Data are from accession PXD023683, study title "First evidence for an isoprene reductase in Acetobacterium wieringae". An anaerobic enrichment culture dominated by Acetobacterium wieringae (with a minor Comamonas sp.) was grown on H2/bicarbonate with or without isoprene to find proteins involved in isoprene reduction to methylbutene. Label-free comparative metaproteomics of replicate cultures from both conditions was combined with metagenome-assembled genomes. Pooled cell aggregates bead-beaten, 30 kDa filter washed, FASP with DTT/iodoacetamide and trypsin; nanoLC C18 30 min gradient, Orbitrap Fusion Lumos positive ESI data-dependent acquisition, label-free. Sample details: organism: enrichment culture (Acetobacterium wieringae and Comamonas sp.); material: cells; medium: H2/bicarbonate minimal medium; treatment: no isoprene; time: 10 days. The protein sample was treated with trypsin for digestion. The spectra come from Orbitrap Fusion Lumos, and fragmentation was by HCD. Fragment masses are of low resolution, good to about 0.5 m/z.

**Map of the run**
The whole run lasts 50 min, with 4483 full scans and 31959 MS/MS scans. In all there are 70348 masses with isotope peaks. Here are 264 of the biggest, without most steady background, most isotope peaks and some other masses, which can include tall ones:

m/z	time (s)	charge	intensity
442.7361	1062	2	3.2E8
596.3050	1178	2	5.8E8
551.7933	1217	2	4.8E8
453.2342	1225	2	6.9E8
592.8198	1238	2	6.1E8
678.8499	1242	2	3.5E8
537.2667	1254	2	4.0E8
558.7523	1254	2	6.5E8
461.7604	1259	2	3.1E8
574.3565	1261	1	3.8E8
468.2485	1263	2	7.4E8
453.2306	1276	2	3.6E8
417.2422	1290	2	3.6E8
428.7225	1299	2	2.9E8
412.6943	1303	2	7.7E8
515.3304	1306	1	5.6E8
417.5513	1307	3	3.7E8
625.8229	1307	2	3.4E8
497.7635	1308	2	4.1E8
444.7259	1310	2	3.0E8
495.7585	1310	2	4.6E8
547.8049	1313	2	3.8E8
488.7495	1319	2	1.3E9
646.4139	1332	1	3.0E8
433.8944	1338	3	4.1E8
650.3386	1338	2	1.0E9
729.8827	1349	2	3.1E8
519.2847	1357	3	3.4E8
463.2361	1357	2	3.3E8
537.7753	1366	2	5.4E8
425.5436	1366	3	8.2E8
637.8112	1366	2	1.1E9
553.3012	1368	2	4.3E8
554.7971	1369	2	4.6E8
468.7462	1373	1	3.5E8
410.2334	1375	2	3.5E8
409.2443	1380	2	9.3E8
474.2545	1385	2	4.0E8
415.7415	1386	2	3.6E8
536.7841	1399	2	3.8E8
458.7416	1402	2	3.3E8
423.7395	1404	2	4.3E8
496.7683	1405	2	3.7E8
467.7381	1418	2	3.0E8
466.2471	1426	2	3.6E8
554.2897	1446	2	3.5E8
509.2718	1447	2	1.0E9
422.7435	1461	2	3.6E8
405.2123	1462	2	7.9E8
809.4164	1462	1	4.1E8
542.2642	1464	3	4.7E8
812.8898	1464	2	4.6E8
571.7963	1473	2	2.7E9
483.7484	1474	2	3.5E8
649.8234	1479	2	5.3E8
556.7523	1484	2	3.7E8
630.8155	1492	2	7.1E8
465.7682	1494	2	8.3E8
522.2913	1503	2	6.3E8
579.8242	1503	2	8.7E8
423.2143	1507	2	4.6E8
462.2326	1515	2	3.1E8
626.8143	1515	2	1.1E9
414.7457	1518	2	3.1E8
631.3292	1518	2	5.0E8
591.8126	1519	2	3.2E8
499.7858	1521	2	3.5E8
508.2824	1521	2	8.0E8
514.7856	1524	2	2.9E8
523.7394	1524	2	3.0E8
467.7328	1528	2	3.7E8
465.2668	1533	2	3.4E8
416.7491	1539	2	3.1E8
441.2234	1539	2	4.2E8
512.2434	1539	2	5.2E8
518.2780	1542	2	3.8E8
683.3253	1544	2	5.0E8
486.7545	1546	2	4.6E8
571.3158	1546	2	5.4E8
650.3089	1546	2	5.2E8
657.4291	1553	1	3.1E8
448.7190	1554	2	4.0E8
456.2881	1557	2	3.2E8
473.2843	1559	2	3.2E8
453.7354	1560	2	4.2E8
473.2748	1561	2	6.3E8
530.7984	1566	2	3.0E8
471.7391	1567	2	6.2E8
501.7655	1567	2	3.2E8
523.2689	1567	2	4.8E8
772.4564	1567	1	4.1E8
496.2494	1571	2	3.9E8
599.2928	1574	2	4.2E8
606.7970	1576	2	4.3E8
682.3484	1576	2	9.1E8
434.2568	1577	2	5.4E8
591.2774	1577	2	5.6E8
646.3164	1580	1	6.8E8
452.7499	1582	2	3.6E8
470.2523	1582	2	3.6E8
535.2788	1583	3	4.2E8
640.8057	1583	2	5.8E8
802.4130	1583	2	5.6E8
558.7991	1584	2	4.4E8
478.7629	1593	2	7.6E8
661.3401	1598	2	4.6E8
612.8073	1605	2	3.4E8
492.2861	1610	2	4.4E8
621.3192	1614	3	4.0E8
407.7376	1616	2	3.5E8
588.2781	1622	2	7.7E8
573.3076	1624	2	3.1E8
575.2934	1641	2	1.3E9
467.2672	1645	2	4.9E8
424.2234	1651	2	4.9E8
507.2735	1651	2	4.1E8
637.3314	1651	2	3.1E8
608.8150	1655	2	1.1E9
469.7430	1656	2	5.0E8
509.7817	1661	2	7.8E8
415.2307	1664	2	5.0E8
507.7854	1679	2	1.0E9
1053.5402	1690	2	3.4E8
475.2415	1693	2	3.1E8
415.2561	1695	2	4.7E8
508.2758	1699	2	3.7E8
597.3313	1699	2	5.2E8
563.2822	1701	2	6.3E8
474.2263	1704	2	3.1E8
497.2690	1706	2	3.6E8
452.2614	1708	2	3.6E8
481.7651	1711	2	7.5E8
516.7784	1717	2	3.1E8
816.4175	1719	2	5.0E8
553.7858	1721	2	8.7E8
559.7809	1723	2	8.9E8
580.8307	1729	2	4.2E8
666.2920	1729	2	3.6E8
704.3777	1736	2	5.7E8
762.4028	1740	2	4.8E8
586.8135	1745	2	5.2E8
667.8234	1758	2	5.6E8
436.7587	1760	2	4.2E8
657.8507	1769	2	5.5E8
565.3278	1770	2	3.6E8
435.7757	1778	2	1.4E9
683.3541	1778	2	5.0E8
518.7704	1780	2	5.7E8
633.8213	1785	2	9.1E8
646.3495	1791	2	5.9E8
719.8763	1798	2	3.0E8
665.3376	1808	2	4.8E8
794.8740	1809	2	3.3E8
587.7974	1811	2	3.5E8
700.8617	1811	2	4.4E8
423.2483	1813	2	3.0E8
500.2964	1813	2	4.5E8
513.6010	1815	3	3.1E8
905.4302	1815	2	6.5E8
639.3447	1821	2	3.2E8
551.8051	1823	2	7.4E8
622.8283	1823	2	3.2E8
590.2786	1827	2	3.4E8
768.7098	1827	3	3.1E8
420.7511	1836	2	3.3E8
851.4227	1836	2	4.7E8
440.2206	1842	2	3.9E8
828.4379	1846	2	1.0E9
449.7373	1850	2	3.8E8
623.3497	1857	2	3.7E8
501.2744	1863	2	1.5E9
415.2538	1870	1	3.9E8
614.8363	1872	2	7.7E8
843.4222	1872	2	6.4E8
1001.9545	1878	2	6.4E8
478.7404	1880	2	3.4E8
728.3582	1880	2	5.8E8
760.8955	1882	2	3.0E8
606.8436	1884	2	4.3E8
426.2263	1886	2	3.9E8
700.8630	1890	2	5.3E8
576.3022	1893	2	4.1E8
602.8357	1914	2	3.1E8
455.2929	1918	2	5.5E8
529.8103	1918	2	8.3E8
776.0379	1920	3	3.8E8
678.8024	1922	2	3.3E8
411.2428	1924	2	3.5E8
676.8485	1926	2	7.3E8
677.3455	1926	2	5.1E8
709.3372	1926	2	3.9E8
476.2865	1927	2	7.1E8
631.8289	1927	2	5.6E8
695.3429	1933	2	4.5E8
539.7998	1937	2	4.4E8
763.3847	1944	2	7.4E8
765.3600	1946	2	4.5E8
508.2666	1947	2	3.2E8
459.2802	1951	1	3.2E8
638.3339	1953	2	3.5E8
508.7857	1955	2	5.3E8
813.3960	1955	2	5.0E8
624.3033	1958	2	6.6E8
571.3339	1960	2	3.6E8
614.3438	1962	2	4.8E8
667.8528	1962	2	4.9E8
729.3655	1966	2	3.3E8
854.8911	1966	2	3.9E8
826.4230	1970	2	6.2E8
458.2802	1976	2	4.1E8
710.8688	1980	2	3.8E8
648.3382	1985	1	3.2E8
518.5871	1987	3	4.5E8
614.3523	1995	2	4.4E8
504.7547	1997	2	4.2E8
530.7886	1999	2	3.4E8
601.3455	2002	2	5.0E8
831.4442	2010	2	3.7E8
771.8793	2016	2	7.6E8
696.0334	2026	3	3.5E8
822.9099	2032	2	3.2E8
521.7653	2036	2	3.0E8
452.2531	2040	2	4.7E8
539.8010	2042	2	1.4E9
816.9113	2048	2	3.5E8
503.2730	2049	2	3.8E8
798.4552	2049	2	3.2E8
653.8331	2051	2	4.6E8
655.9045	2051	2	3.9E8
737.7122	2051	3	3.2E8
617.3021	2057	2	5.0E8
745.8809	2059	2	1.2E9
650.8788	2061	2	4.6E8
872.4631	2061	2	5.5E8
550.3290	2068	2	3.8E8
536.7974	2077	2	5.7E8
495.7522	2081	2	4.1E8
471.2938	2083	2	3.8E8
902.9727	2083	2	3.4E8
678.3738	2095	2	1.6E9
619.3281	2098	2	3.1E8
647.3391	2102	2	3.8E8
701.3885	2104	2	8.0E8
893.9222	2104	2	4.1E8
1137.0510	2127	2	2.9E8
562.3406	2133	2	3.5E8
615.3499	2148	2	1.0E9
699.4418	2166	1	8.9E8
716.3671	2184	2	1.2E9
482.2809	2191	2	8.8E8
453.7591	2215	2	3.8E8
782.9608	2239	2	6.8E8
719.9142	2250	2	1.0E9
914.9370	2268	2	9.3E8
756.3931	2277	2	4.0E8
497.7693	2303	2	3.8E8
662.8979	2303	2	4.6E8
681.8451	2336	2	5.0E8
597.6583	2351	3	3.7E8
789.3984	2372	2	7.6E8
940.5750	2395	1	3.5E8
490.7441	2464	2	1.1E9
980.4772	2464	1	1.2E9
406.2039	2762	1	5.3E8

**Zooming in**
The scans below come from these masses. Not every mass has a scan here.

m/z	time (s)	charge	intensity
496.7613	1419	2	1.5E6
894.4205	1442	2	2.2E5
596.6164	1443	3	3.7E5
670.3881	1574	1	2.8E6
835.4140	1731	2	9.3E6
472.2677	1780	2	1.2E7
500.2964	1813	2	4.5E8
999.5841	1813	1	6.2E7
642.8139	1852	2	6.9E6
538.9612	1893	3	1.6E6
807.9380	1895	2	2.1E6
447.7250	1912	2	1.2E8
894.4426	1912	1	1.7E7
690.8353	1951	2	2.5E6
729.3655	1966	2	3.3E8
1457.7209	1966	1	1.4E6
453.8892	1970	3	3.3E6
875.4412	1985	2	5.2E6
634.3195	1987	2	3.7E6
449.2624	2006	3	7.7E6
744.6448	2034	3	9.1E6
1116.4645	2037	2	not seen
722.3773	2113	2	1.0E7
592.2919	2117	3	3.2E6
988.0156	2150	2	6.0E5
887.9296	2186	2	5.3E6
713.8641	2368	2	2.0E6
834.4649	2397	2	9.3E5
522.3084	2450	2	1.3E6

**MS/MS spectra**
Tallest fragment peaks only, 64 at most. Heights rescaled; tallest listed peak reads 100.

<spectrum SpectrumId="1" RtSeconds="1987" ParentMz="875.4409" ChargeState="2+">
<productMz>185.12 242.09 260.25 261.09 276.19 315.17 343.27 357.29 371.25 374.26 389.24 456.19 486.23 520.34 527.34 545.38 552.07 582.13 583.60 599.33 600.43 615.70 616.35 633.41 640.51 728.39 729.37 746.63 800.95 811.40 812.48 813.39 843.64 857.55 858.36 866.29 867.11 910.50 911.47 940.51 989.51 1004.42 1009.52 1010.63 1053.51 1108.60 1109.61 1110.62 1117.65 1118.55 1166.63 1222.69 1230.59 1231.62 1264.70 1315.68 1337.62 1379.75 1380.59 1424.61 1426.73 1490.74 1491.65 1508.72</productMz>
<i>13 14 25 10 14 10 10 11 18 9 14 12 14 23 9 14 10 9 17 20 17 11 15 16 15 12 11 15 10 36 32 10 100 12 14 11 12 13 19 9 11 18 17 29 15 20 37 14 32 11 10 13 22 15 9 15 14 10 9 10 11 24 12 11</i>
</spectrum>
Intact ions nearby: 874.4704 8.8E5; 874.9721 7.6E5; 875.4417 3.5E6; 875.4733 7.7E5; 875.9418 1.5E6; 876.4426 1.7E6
Top hit: not identified

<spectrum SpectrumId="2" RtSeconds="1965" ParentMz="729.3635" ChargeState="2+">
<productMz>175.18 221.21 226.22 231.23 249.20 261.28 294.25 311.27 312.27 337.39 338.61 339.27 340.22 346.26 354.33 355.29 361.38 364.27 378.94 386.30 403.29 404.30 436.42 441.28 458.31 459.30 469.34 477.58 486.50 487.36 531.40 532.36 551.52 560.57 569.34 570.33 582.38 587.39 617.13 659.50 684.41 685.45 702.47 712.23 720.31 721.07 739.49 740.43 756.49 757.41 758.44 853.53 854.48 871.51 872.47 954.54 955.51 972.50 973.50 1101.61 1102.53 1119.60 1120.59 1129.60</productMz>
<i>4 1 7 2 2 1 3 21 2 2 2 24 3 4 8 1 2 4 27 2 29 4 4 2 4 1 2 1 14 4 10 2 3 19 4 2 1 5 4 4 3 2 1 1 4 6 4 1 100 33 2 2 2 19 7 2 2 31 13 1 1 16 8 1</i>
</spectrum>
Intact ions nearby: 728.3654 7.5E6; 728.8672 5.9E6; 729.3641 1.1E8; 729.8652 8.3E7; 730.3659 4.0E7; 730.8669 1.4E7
Top hit: (pyro)-QNIFTDPQKPMR (near certain)
Fragment assignments:
mz,ion
175.18,y1
226.22,b2
311.27,a3
339.27,b3
378.94,y6^2
403.29,y3
404.30,y3 M+1
436.42,y7^2
458.31,a4
486.50,b4
487.36,b4 M+1
531.40,y4
532.36,y4 M+1
560.57,y9^2
569.34,b5-H2O
587.39,b5
617.13,y10^2
659.50,y5
684.41,b6-H2O
739.49,y6-NH3
740.43,y6-NH3 M+1
756.49,y6
757.41,y6 M+1
871.51,y7
872.47,y7 M+1
954.54,y8-H2O
972.50,y8
973.50,y8 M+1
1119.60,y9
1120.59,y9 M+1

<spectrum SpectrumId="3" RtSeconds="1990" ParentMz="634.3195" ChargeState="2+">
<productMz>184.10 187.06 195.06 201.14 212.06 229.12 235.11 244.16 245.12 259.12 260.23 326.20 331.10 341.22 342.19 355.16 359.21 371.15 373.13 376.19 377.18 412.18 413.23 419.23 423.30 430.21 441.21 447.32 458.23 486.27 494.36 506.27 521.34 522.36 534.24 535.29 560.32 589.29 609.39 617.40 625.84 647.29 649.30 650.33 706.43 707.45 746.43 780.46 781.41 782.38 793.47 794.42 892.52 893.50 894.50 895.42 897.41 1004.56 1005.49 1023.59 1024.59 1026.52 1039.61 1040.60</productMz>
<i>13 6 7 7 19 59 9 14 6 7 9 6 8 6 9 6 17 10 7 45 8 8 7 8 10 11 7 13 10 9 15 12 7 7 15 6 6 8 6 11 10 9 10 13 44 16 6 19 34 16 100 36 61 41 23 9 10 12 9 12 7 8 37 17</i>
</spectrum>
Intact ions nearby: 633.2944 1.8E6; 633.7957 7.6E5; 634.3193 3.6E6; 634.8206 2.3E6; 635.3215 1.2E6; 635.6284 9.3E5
Top hit: NNFVSPDAYLK (near certain)
Fragment assignments:
mz,ion
201.14,a2
212.06,b2-NH3
229.12,b2
260.23,y2
359.21,b3-NH3
376.19,b3
377.18,b3 M+1
423.30,y3
447.32,a4
458.23,b4-NH3
494.36,y4
609.39,y5
706.43,y6
707.45,y6 M+1
746.43,a7
793.47,y7
794.42,y7 M+1
892.52,y8
893.50,y8 M+1
1039.61,y9
1040.60,y9 M+1

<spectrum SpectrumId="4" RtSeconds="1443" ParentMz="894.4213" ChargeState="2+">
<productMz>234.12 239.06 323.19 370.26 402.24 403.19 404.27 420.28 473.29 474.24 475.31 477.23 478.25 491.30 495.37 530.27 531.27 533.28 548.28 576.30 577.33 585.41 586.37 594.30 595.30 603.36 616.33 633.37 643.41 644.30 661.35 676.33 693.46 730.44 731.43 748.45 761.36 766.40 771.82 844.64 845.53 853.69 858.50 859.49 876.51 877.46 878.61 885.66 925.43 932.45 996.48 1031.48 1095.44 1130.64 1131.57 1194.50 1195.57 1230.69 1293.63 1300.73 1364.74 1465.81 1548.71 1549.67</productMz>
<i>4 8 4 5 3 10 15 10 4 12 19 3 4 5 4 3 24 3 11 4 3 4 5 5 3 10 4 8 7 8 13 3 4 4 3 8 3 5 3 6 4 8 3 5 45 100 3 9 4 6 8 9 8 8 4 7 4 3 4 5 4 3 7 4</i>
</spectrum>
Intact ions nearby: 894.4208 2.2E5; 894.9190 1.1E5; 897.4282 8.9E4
Top hit: QGHTAVVVASGADSEM(ox)GR (near certain)
Fragment assignments:
mz,ion
323.19,b3
477.23,b5-H2O
478.25,b5-NH3
491.30,y4-NH3
531.27,b12-NH3^2 or b12-H2O^2
548.28,y11^2
576.30,b6-H2O
594.30,b6
676.33,b7-NH3
693.46,b7
885.66,prec-H2O^2
925.43,y9
932.45,b10-H2O
996.48,y10
1095.44,y11
1194.50,y12
1195.57,y12 M+1
1293.63,y13
1364.74,y14
1465.81,y15

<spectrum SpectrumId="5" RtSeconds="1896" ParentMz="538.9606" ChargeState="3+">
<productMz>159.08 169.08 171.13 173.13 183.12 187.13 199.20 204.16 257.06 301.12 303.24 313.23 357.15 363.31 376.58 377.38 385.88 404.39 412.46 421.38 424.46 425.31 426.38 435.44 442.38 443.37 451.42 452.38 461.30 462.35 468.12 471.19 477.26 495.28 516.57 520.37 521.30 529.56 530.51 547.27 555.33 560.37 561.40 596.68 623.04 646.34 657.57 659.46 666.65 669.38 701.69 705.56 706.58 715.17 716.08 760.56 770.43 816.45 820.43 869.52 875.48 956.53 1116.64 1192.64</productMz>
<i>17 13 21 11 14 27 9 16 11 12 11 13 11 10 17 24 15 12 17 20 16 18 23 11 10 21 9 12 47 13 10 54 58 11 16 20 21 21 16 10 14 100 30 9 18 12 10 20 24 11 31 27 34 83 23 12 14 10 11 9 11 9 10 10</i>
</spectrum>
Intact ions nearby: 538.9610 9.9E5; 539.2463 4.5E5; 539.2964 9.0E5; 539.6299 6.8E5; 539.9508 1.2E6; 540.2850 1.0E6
Top hit: ADPSKELNTVVGTVGK (near certain)
Fragment assignments:
mz,ion
159.08,a2
169.08,b2-H2O
187.13,b2
204.16,y2
303.24,y3
404.39,y4
443.37,y5-H2O
461.30,y5
462.35,y5 M+1
471.19,y14-H2O^3 or a5
477.26,y14^3
560.37,y6
561.40,y6 M+1
623.04,y12^2
659.46,y7
666.65,y13^2
706.58,b14^2
715.17,y14^2
760.56,y8
956.53,b9
1116.64,y11

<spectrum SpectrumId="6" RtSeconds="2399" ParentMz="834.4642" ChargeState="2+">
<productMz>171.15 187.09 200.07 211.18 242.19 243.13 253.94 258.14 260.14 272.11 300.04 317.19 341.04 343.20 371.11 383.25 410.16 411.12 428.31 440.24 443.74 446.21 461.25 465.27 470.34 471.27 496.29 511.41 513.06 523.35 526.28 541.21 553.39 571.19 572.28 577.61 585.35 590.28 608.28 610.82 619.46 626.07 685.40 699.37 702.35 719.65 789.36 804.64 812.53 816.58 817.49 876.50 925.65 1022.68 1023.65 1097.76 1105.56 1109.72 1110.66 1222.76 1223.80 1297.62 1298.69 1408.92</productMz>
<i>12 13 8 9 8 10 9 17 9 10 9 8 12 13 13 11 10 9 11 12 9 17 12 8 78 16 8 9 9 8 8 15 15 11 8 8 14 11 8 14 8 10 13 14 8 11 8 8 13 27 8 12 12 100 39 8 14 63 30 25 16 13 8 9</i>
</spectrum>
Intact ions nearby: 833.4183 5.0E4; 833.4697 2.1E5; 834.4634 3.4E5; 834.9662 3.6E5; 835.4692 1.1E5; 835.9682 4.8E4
Top hit: STAGELSPLLNDPLLK (near certain)
Fragment assignments:
mz,ion
171.15,b2-H2O
242.19,y2-H2O or b3-H2O
243.13,y2-NH3 or b3-NH3
260.14,b3 or y2
317.19,b4
446.21,b5
470.34,y4
471.27,y4 M+1
541.21,b6-H2O
585.35,y5
699.37,y6
812.53,y7
925.65,y8
1022.68,y9
1023.65,y9 M+1
1109.72,y10
1110.66,y10 M+1
1222.76,y11
1223.80,y11 M+1

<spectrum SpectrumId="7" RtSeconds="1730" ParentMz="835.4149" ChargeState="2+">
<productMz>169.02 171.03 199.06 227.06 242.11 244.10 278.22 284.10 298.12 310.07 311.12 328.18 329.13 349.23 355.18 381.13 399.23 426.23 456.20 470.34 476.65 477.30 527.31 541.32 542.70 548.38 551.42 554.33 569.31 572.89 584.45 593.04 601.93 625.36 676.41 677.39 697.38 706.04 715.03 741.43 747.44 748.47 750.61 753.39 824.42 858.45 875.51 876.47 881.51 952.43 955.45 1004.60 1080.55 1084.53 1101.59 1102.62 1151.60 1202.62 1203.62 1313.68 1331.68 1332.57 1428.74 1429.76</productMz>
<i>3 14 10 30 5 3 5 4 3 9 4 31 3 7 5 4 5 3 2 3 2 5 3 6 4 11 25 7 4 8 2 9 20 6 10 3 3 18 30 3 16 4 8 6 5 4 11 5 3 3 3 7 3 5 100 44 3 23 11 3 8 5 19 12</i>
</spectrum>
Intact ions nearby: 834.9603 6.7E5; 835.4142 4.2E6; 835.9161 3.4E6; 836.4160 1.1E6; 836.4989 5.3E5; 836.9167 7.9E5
Top hit: GLAPETPEQAQAQAMK (near certain)
Fragment assignments:
mz,ion
171.03,b2
242.11,b3
278.22,y2
349.23,y3
477.30,y4
541.32,a6
548.38,y5
551.42,b6-H2O or y10^2
569.31,b6
593.04,y11-H2O^2
601.93,y11^2
676.41,y6
677.39,y6 M+1
706.04,y13-H2O^2
715.03,y13^2
747.44,y7
748.47,y7 M+1
750.61,y14^2
858.45,y8-NH3
875.51,y8
876.47,y8 M+1
1004.60,y9
1084.53,y10-NH3
1101.59,y10
1102.62,y10 M+1
1202.62,y11
1203.62,y11 M+1
1313.68,y12-H2O
1331.68,y12
1332.57,y12 M+1
1428.74,y13
1429.76,y13 M+1

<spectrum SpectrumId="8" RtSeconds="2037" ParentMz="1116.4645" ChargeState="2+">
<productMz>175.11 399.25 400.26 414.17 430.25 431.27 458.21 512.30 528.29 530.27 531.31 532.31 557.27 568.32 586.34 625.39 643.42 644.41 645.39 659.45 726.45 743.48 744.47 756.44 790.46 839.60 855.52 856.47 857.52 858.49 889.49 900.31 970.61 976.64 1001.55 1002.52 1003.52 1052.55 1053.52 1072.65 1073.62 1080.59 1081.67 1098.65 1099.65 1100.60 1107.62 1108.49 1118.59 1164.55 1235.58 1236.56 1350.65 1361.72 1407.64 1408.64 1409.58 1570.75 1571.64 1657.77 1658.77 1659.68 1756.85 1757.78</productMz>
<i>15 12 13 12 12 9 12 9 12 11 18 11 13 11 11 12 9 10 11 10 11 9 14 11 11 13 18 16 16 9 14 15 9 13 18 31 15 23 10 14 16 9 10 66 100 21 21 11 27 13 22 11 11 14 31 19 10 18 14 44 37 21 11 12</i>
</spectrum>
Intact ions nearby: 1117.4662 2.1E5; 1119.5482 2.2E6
Top hit: AGSEMVSYGDAGMSVMEMSHR (near certain)
Fragment assignments:
mz,ion
175.11,y1
399.25,y3
458.21,b5-H2O
512.30,y4-H2O
530.27,y4
557.27,b6-H2O
644.41,b7-H2O
659.45,y5
790.46,y6
889.49,y7
976.64,y8
1052.55,y19^2
1164.55,y10
1235.58,y11
1236.56,y11 M+1
1350.65,y12
1407.64,y13
1408.64,y13 M+1
1570.75,y14
1571.64,y14 M+1
1657.77,y15
1658.77,y15 M+1
1756.85,y16
1757.78,y16 M+1

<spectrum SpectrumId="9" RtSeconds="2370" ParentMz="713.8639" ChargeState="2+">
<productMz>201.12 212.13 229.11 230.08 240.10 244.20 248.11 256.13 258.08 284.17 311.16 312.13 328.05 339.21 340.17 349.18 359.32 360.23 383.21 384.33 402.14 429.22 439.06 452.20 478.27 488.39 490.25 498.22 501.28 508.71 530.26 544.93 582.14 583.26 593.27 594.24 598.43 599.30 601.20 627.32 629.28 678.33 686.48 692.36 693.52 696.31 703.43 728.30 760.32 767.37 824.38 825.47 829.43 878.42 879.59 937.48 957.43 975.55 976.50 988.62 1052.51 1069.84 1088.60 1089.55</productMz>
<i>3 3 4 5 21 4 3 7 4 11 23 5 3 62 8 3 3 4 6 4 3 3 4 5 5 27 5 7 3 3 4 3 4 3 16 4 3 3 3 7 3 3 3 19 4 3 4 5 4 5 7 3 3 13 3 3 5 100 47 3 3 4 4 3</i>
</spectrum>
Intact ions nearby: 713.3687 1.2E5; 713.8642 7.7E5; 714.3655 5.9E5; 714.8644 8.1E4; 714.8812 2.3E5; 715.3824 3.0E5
Top hit: (pyro)-QQVLPWVDETTK (near certain)
Fragment assignments:
mz,ion
212.13,a2
240.10,b2
248.11,y2
311.16,a3
339.21,b3
349.18,y3
452.20,b4
478.27,y4
488.39,y8^2
593.27,y5
594.24,y5 M+1
692.36,y6
693.52,y6 M+1
878.42,y7
879.59,y7 M+1
957.43,y8-H2O
975.55,y8
976.50,y8 M+1
1088.60,y9
1089.55,y9 M+1

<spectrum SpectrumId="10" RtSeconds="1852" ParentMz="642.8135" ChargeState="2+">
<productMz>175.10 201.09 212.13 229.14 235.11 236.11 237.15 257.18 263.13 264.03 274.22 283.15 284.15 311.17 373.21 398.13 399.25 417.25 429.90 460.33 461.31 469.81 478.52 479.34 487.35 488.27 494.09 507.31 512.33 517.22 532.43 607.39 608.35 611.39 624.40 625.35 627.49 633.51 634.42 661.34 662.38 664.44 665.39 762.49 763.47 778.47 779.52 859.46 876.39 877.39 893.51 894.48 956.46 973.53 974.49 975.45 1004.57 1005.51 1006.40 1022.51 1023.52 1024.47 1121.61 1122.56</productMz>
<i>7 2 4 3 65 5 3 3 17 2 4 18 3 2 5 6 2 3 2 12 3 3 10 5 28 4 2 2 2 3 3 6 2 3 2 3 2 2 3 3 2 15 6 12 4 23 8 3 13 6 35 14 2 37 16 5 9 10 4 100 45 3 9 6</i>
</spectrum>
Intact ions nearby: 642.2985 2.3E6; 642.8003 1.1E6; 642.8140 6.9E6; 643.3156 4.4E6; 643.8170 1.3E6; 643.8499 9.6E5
Top hit: YVEDNGFSVVR (near certain)
Fragment assignments:
mz,ion
175.10,y1
235.11,a2
257.18,y2-NH3
263.13,b2
274.22,y2
373.21,y3
460.33,y4
461.31,y4 M+1
507.31,b4
607.39,y5
608.35,y5 M+1
661.34,b6-NH3
664.44,y6
665.39,y6 M+1
778.47,y7
779.52,y7 M+1
876.39,y8-NH3
877.39,y8-NH3 M+1
893.51,y8
894.48,y8 M+1
1004.57,y9-H2O
1005.51,y9-NH3
1006.40,y9-NH3 M+1
1022.51,y9
1023.52,y9 M+1
1121.61,y10
1122.56,y10 M+1

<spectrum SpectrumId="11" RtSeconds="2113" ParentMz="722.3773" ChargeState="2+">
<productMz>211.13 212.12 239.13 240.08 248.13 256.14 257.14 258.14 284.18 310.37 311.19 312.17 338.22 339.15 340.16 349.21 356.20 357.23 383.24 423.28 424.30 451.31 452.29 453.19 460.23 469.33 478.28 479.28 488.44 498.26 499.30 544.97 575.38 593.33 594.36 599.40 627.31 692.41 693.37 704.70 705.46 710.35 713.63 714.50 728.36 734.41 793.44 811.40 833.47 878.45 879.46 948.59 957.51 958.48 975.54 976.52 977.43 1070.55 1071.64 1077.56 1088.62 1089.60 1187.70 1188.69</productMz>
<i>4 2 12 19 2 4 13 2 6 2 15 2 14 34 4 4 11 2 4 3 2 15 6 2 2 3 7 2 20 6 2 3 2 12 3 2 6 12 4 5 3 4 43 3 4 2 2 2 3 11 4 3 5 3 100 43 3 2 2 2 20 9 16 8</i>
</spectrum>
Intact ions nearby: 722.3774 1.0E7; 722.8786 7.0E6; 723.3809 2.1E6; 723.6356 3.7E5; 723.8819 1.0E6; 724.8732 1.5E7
Relative to scan 9, the neutral mass is about 17.03 Da heavier. The peaks in common include that scan's y3, y4, y5, y6, y7, y8, y8^2 and y9. Moved by the same mass: scan 9's b2 to 257.14, b3 to 356.20, b4 to 469.33.
Top hit: QQVLPWVDETTK (near certain)
Fragment assignments:
mz,ion
239.13,b2-H2O
240.08,b2-NH3
248.13,y2
257.14,b2
338.22,b3-H2O
339.15,b3-NH3
349.21,y3
356.20,b3
357.23,b3 M+1
451.31,b4-H2O
469.33,b4
478.28,y4
479.28,y4 M+1
488.44,y8^2
544.97,y9^2
593.33,y5
692.41,y6
693.37,y6 M+1
713.63,prec-H2O^2
734.41,b6-H2O
833.47,b7-H2O
878.45,y7
879.46,y7 M+1
948.59,b8-H2O
957.51,y8-H2O
975.54,y8
976.52,y8 M+1
1070.55,y9-H2O
1077.56,b9-H2O
1088.62,y9
1089.60,y9 M+1
1187.70,y10
1188.69,y10 M+1

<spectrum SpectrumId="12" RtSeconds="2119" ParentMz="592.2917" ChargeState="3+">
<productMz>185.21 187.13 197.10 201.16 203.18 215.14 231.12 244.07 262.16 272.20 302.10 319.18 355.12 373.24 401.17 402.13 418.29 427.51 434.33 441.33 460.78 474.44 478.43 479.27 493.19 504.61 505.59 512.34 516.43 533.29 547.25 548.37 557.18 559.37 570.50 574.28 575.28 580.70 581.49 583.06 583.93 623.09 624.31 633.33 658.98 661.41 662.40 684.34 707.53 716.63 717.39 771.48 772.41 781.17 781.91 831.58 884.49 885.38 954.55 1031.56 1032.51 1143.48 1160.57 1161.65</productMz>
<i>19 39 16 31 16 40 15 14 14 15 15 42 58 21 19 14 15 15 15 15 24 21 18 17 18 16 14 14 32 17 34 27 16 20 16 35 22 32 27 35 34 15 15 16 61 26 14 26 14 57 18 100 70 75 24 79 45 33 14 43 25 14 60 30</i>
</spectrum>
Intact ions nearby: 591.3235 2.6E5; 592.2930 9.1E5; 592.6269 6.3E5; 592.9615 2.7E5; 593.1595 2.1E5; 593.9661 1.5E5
Top hit: ITEDGVEFISHLDGSR (near certain)
Fragment assignments:
mz,ion
187.13,a2
197.10,b2-H2O
215.14,b2
262.16,y2
319.18,y3
516.43,y9^2
547.25,y5
580.70,y10^2
658.98,y12^2
684.34,y6
707.53,y13-H2O^2
716.63,y13^2
771.48,y7
781.17,y14^2
831.58,y15^2
884.49,y8
885.38,y8 M+1
1031.56,y9
1032.51,y9 M+1
1160.57,y10
1161.65,y10 M+1

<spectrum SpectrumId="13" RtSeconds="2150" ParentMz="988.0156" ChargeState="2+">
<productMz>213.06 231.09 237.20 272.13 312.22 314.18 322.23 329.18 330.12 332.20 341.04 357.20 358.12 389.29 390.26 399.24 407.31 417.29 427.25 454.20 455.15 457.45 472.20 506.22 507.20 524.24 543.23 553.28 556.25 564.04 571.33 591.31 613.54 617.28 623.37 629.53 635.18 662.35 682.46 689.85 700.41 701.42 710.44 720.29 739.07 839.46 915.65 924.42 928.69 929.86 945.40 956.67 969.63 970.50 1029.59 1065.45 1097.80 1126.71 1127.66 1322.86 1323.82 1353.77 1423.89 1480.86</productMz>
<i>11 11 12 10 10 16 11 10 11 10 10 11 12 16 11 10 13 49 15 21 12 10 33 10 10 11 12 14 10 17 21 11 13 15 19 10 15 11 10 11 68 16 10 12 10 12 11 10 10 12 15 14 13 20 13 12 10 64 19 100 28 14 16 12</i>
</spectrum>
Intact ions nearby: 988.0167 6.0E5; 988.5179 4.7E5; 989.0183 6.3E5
Top hit: TETYGTPVPTEVPLTIEK (near certain)
Fragment assignments:
mz,ion
213.06,b2-H2O
231.09,b2
314.18,b3-H2O
332.20,b3
389.29,y3
524.24,a5
564.04,y10^2
613.54,y11^2
682.46,y6-H2O
700.41,y6
701.42,y6 M+1
928.69,y8
1029.59,y9 or b10-H2O
1126.71,y10
1127.66,y10 M+1
1322.86,y12
1323.82,y12 M+1
1423.89,y13
1480.86,y14

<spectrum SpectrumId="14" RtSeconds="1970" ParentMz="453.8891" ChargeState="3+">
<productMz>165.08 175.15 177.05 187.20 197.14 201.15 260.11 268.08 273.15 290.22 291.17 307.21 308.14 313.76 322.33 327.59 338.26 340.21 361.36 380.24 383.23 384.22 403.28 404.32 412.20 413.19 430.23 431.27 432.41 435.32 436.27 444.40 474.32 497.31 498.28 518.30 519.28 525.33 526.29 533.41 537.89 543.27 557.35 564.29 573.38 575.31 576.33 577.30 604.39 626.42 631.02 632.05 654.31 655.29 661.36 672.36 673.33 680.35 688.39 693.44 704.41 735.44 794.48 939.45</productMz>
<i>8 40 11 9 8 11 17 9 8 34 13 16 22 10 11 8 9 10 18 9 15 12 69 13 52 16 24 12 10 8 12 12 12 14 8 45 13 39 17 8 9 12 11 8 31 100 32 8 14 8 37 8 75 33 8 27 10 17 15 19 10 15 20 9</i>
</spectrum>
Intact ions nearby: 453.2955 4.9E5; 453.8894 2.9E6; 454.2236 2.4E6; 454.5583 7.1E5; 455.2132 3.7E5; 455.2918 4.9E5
Top hit: EYHIELGDLDR (near certain)
Fragment assignments:
mz,ion
175.15,y1
273.15,y2-NH3
290.22,y2
403.28,y3
404.32,y3 M+1
412.20,b3-H2O
413.19,b3-H2O M+1
430.23,b3
518.30,y4
519.28,y4 M+1
525.33,b4-H2O or y9-H2O^2
543.27,b4
575.31,y5
576.33,y5 M+1
654.31,b5-H2O
655.29,b5-H2O M+1
672.36,b5
673.33,b5 M+1
688.39,y6
939.45,b8-H2O

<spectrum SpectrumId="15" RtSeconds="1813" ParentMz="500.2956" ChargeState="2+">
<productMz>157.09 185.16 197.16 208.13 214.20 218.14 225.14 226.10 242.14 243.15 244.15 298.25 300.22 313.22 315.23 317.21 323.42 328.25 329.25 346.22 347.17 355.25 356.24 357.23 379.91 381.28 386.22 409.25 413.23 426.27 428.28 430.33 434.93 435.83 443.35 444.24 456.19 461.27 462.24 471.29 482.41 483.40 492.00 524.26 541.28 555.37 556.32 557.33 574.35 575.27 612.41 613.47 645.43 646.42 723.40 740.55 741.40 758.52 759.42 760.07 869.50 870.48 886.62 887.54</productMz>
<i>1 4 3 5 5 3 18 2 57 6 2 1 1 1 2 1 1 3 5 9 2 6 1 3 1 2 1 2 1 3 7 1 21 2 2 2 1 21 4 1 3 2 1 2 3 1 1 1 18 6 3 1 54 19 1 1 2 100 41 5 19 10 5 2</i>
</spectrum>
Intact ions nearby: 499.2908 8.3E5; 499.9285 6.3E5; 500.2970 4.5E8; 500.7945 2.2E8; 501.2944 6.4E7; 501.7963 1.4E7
Top hit: LQIAIDQAK (near certain)
Fragment assignments:
mz,ion
214.20,a2
218.14,y2
225.14,b2-NH3
242.14,b2
328.25,y3-H2O
329.25,y3-NH3
346.22,y3
355.25,b3
356.24,b3 M+1
409.25,b4-NH3
426.27,b4
434.93,y8-H2O^2
444.24,y4-NH3
461.27,y4
462.24,y4 M+1
574.35,y5
575.27,y5 M+1
645.43,y6
646.42,y6 M+1
741.40,y7-NH3
758.52,y7
759.42,y7 M+1
869.50,y8-NH3
870.48,y8-NH3 M+1
886.62,y8
887.54,y8 M+1

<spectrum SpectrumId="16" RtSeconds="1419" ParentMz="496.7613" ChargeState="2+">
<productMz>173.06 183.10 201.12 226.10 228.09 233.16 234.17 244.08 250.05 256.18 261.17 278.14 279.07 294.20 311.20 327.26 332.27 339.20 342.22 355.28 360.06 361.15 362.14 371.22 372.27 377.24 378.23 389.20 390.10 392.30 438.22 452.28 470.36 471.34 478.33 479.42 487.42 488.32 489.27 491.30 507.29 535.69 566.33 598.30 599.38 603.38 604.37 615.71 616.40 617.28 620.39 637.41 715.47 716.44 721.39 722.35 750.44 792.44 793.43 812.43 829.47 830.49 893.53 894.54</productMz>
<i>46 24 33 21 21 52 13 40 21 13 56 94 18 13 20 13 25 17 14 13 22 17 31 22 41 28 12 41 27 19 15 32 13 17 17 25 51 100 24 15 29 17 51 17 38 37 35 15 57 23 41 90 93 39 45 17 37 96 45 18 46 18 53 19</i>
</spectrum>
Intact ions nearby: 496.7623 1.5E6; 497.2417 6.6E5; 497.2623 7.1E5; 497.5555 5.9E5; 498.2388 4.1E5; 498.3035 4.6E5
Top hit: YNVQVQNK (near certain)
Fragment assignments:
mz,ion
250.05,a2
261.17,y2
278.14,b2
371.22,y3-H2O
377.24,b3
389.20,y3
488.32,y4
489.27,y4 M+1
616.40,y5
617.28,y5 M+1
715.47,y6
716.44,y6 M+1
812.43,y7-NH3
829.47,y7
830.49,y7 M+1

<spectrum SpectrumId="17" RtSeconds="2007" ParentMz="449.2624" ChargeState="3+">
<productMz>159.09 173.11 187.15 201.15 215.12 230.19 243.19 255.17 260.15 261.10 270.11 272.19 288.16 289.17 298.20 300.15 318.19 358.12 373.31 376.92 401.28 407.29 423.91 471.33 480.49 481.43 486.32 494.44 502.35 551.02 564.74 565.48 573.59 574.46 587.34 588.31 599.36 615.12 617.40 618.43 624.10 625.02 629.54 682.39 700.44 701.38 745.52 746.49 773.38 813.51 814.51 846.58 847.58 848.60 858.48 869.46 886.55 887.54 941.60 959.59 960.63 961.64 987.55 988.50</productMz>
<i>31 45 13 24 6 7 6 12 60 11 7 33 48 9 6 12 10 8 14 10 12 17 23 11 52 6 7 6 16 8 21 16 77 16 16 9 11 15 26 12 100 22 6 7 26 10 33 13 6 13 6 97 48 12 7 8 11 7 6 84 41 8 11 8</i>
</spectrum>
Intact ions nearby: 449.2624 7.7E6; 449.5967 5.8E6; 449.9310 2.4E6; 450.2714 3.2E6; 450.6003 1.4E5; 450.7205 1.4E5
Top hit: VTWLTKDELIK (near certain)
Fragment assignments:
mz,ion
159.09,Imm-W
173.11,a2
187.15,y3^2
201.15,b2
260.15,y2
373.31,y3
423.91,y7^2
471.33,y8-H2O^2
480.49,y8^2
502.35,y4
573.59,y9^2
599.36,y5-H2O
617.40,y5
618.43,y5 M+1
624.10,y10^2
745.52,y6
746.49,y6 M+1
846.58,y7
847.58,y7 M+1
941.60,y8-H2O
959.59,y8
960.63,y8 M+1

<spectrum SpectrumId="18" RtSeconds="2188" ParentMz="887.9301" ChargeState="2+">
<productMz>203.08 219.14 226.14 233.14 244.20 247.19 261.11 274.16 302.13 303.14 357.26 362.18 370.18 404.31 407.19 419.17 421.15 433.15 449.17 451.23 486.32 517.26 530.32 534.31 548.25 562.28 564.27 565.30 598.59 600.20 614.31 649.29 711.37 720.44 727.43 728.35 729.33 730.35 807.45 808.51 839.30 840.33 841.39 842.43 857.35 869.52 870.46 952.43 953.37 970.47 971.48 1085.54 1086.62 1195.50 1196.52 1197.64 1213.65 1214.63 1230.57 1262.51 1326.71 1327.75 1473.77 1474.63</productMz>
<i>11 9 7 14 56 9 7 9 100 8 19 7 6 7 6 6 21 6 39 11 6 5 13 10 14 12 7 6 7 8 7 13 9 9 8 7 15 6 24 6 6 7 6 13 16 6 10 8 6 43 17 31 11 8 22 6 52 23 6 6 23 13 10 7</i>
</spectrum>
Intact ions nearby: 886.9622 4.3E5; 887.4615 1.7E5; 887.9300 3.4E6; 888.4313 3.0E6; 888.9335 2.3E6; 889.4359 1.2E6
Top hit: SDVFIQDYSAYEIPK (near certain)
Fragment assignments:
mz,ion
203.08,b2
226.14,y2-H2O
244.20,y2
274.16,a3
302.13,b3
357.26,y3
404.31,y7^2
421.15,a4
449.17,b4
486.32,y4
534.31,a5
562.28,b5
649.29,y5
720.44,y6
807.45,y7
808.51,y7 M+1
952.43,y8-H2O
970.47,y8
971.48,y8 M+1
1085.54,y9
1086.62,y9 M+1
1195.50,y10-H2O
1196.52,y10-NH3
1197.64,y10-NH3 M+1
1213.65,y10
1214.63,y10 M+1
1326.71,y11
1327.75,y11 M+1
1473.77,y12
1474.63,y12 M+1

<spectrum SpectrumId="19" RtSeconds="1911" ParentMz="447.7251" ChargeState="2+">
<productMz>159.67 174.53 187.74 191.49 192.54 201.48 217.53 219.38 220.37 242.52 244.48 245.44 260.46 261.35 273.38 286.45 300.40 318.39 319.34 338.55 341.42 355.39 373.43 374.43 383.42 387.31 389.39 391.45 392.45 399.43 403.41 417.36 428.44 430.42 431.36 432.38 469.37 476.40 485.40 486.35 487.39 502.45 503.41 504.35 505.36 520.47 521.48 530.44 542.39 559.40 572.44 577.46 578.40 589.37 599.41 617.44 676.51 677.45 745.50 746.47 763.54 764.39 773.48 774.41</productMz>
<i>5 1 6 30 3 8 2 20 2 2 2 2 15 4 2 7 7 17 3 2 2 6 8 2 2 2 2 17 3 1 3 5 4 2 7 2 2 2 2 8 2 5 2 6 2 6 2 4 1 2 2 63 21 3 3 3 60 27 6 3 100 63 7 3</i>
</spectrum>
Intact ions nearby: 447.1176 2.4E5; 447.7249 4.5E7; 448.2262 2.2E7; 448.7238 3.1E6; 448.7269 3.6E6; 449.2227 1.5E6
Top hit: MSVGEMLK (near certain)
Fragment assignments:
mz,ion
219.38,b2
260.46,y2
300.40,b3-H2O
318.39,b3
373.43,y3-H2O
391.45,y3
392.45,y3 M+1
486.35,b5-H2O
487.39,b5-H2O M+1
502.45,y4-H2O
504.35,b5
505.36,b5 M+1
520.47,y4
521.48,y4 M+1
577.46,y5
578.40,y5 M+1
617.44,b6-H2O
676.51,y6
677.45,y6 M+1
745.50,y7-H2O
763.54,y7
764.39,y7 M+1

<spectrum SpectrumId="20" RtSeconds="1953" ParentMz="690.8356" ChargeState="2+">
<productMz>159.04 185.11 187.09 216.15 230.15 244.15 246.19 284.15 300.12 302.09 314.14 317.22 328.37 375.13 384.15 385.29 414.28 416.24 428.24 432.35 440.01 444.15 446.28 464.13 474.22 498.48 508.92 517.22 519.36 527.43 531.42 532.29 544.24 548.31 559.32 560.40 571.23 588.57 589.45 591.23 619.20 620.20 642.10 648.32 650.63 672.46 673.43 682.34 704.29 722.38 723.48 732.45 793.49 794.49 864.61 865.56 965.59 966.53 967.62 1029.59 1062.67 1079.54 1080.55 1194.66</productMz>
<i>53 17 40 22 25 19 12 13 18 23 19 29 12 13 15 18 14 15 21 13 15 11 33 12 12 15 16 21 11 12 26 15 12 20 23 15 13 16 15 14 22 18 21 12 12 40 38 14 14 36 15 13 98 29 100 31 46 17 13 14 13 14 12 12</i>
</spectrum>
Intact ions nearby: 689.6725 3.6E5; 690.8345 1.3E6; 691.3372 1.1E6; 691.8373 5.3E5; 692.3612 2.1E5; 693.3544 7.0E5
Top hit: DADNTAAYLEAVK (near certain)
Fragment assignments:
mz,ion
159.04,a2
187.09,b2
246.19,y2
284.15,b3-H2O
302.09,b3
317.22,y3
416.24,b4
428.24,y4-H2O
446.28,y4
517.22,b5
559.32,y5
571.23,b6-NH3
722.38,y6
723.48,y6 M+1
793.49,y7
794.49,y7 M+1
864.61,y8
865.56,y8 M+1
965.59,y9
966.53,y9 M+1
1079.54,y10
1194.66,y11

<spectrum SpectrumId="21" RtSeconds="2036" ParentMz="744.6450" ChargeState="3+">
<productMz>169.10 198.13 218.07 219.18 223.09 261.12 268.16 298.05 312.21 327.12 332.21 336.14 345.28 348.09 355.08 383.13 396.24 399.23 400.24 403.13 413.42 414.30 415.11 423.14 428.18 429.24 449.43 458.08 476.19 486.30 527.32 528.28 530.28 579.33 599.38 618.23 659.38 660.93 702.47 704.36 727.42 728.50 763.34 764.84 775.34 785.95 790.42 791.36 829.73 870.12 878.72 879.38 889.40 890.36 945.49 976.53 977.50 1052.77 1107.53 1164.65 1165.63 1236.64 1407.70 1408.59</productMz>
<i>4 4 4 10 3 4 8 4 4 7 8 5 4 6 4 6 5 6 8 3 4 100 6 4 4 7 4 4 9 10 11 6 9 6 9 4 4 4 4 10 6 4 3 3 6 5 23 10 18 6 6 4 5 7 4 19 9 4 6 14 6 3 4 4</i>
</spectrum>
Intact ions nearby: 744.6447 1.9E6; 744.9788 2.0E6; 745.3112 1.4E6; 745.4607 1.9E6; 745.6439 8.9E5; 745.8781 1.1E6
Same neutral mass as scan 8, at another charge and at about the same time. Shared peaks include scan 8's y3, y4, y5, y6, y7, y8, y10 and y13.
Top hit: AGSEMVSYGDAGMSVMEMSHR (near certain)
Fragment assignments:
mz,ion
198.13,b3-H2O
312.21,y2
327.12,b4-H2O
345.28,b4
399.23,y3
476.19,b5
530.28,y4
659.38,y5
704.36,y13^2
785.95,y14^2
790.42,y6
791.36,y6 M+1
829.73,y15^2
889.40,y7
976.53,y8
977.50,y8 M+1
1164.65,y10
1165.63,y10 M+1
1407.70,y13
1408.59,y13 M+1

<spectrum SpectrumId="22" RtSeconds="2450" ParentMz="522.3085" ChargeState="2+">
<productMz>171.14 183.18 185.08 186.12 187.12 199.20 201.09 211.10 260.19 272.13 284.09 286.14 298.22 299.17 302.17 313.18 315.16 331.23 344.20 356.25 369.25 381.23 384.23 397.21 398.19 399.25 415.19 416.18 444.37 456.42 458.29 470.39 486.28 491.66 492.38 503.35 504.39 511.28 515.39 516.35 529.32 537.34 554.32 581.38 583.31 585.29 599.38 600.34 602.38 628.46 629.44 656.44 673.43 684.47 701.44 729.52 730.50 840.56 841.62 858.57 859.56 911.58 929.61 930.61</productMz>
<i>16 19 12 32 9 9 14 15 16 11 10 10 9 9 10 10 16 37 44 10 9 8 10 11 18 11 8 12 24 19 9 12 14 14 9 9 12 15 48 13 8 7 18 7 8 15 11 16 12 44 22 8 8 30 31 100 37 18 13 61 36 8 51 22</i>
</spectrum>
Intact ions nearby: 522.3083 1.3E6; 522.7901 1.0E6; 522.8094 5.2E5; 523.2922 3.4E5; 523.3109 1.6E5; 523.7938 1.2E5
Top hit: (carb)-AAETLAIALK (likely)
Fragment assignments:
mz,ion
186.12,b2
260.19,y2
315.16,b3
331.23,y3
398.19,b4-H2O
416.18,b4
444.37,y4
511.28,b5-H2O
515.39,y5
516.35,y5 M+1
529.32,b5
600.34,b6
628.46,y6
629.44,y6 M+1
729.52,y7
730.50,y7 M+1
840.56,y8-H2O
858.57,y8
859.56,y8 M+1
911.58,y9-H2O
929.61,y9
930.61,y9 M+1

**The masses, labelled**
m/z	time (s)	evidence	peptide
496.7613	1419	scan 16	YNVQVQNK
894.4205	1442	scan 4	QGHTAVVVASGADSEM(ox)GR
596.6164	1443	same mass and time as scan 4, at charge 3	QGHTAVVVASGADSEM(ox)GR
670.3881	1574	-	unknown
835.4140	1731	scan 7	GLAPETPEQAQAQAMK
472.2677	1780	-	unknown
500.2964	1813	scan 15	LQIAIDQAK
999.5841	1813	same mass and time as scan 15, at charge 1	LQIAIDQAK
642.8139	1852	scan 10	YVEDNGFSVVR
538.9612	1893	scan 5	ADPSKELNTVVGTVGK
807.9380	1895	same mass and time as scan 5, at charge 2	ADPSKELNTVVGTVGK
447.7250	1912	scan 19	MSVGEMLK
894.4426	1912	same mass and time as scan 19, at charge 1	MSVGEMLK
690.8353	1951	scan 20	DADNTAAYLEAVK
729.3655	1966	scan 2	(pyro)-QNIFTDPQKPMR
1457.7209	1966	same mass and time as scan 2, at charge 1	(pyro)-QNIFTDPQKPMR
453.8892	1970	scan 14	EYHIELGDLDR
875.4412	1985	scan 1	unknown
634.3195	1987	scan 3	NNFVSPDAYLK
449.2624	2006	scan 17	VTWLTKDELIK
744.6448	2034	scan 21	AGSEMVSYGDAGMSVMEMSHR
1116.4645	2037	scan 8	AGSEMVSYGDAGMSVMEMSHR
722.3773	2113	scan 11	QQVLPWVDETTK
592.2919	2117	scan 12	ITEDGVEFISHLDGSR
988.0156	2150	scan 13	TETYGTPVPTEVPLTIEK
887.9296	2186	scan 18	SDVFIQDYSAYEIPK
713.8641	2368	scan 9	(pyro)-QQVLPWVDETTK
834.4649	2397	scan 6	STAGELSPLLNDPLLK
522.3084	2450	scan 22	(carb)-AAETLAIALK (uncertain)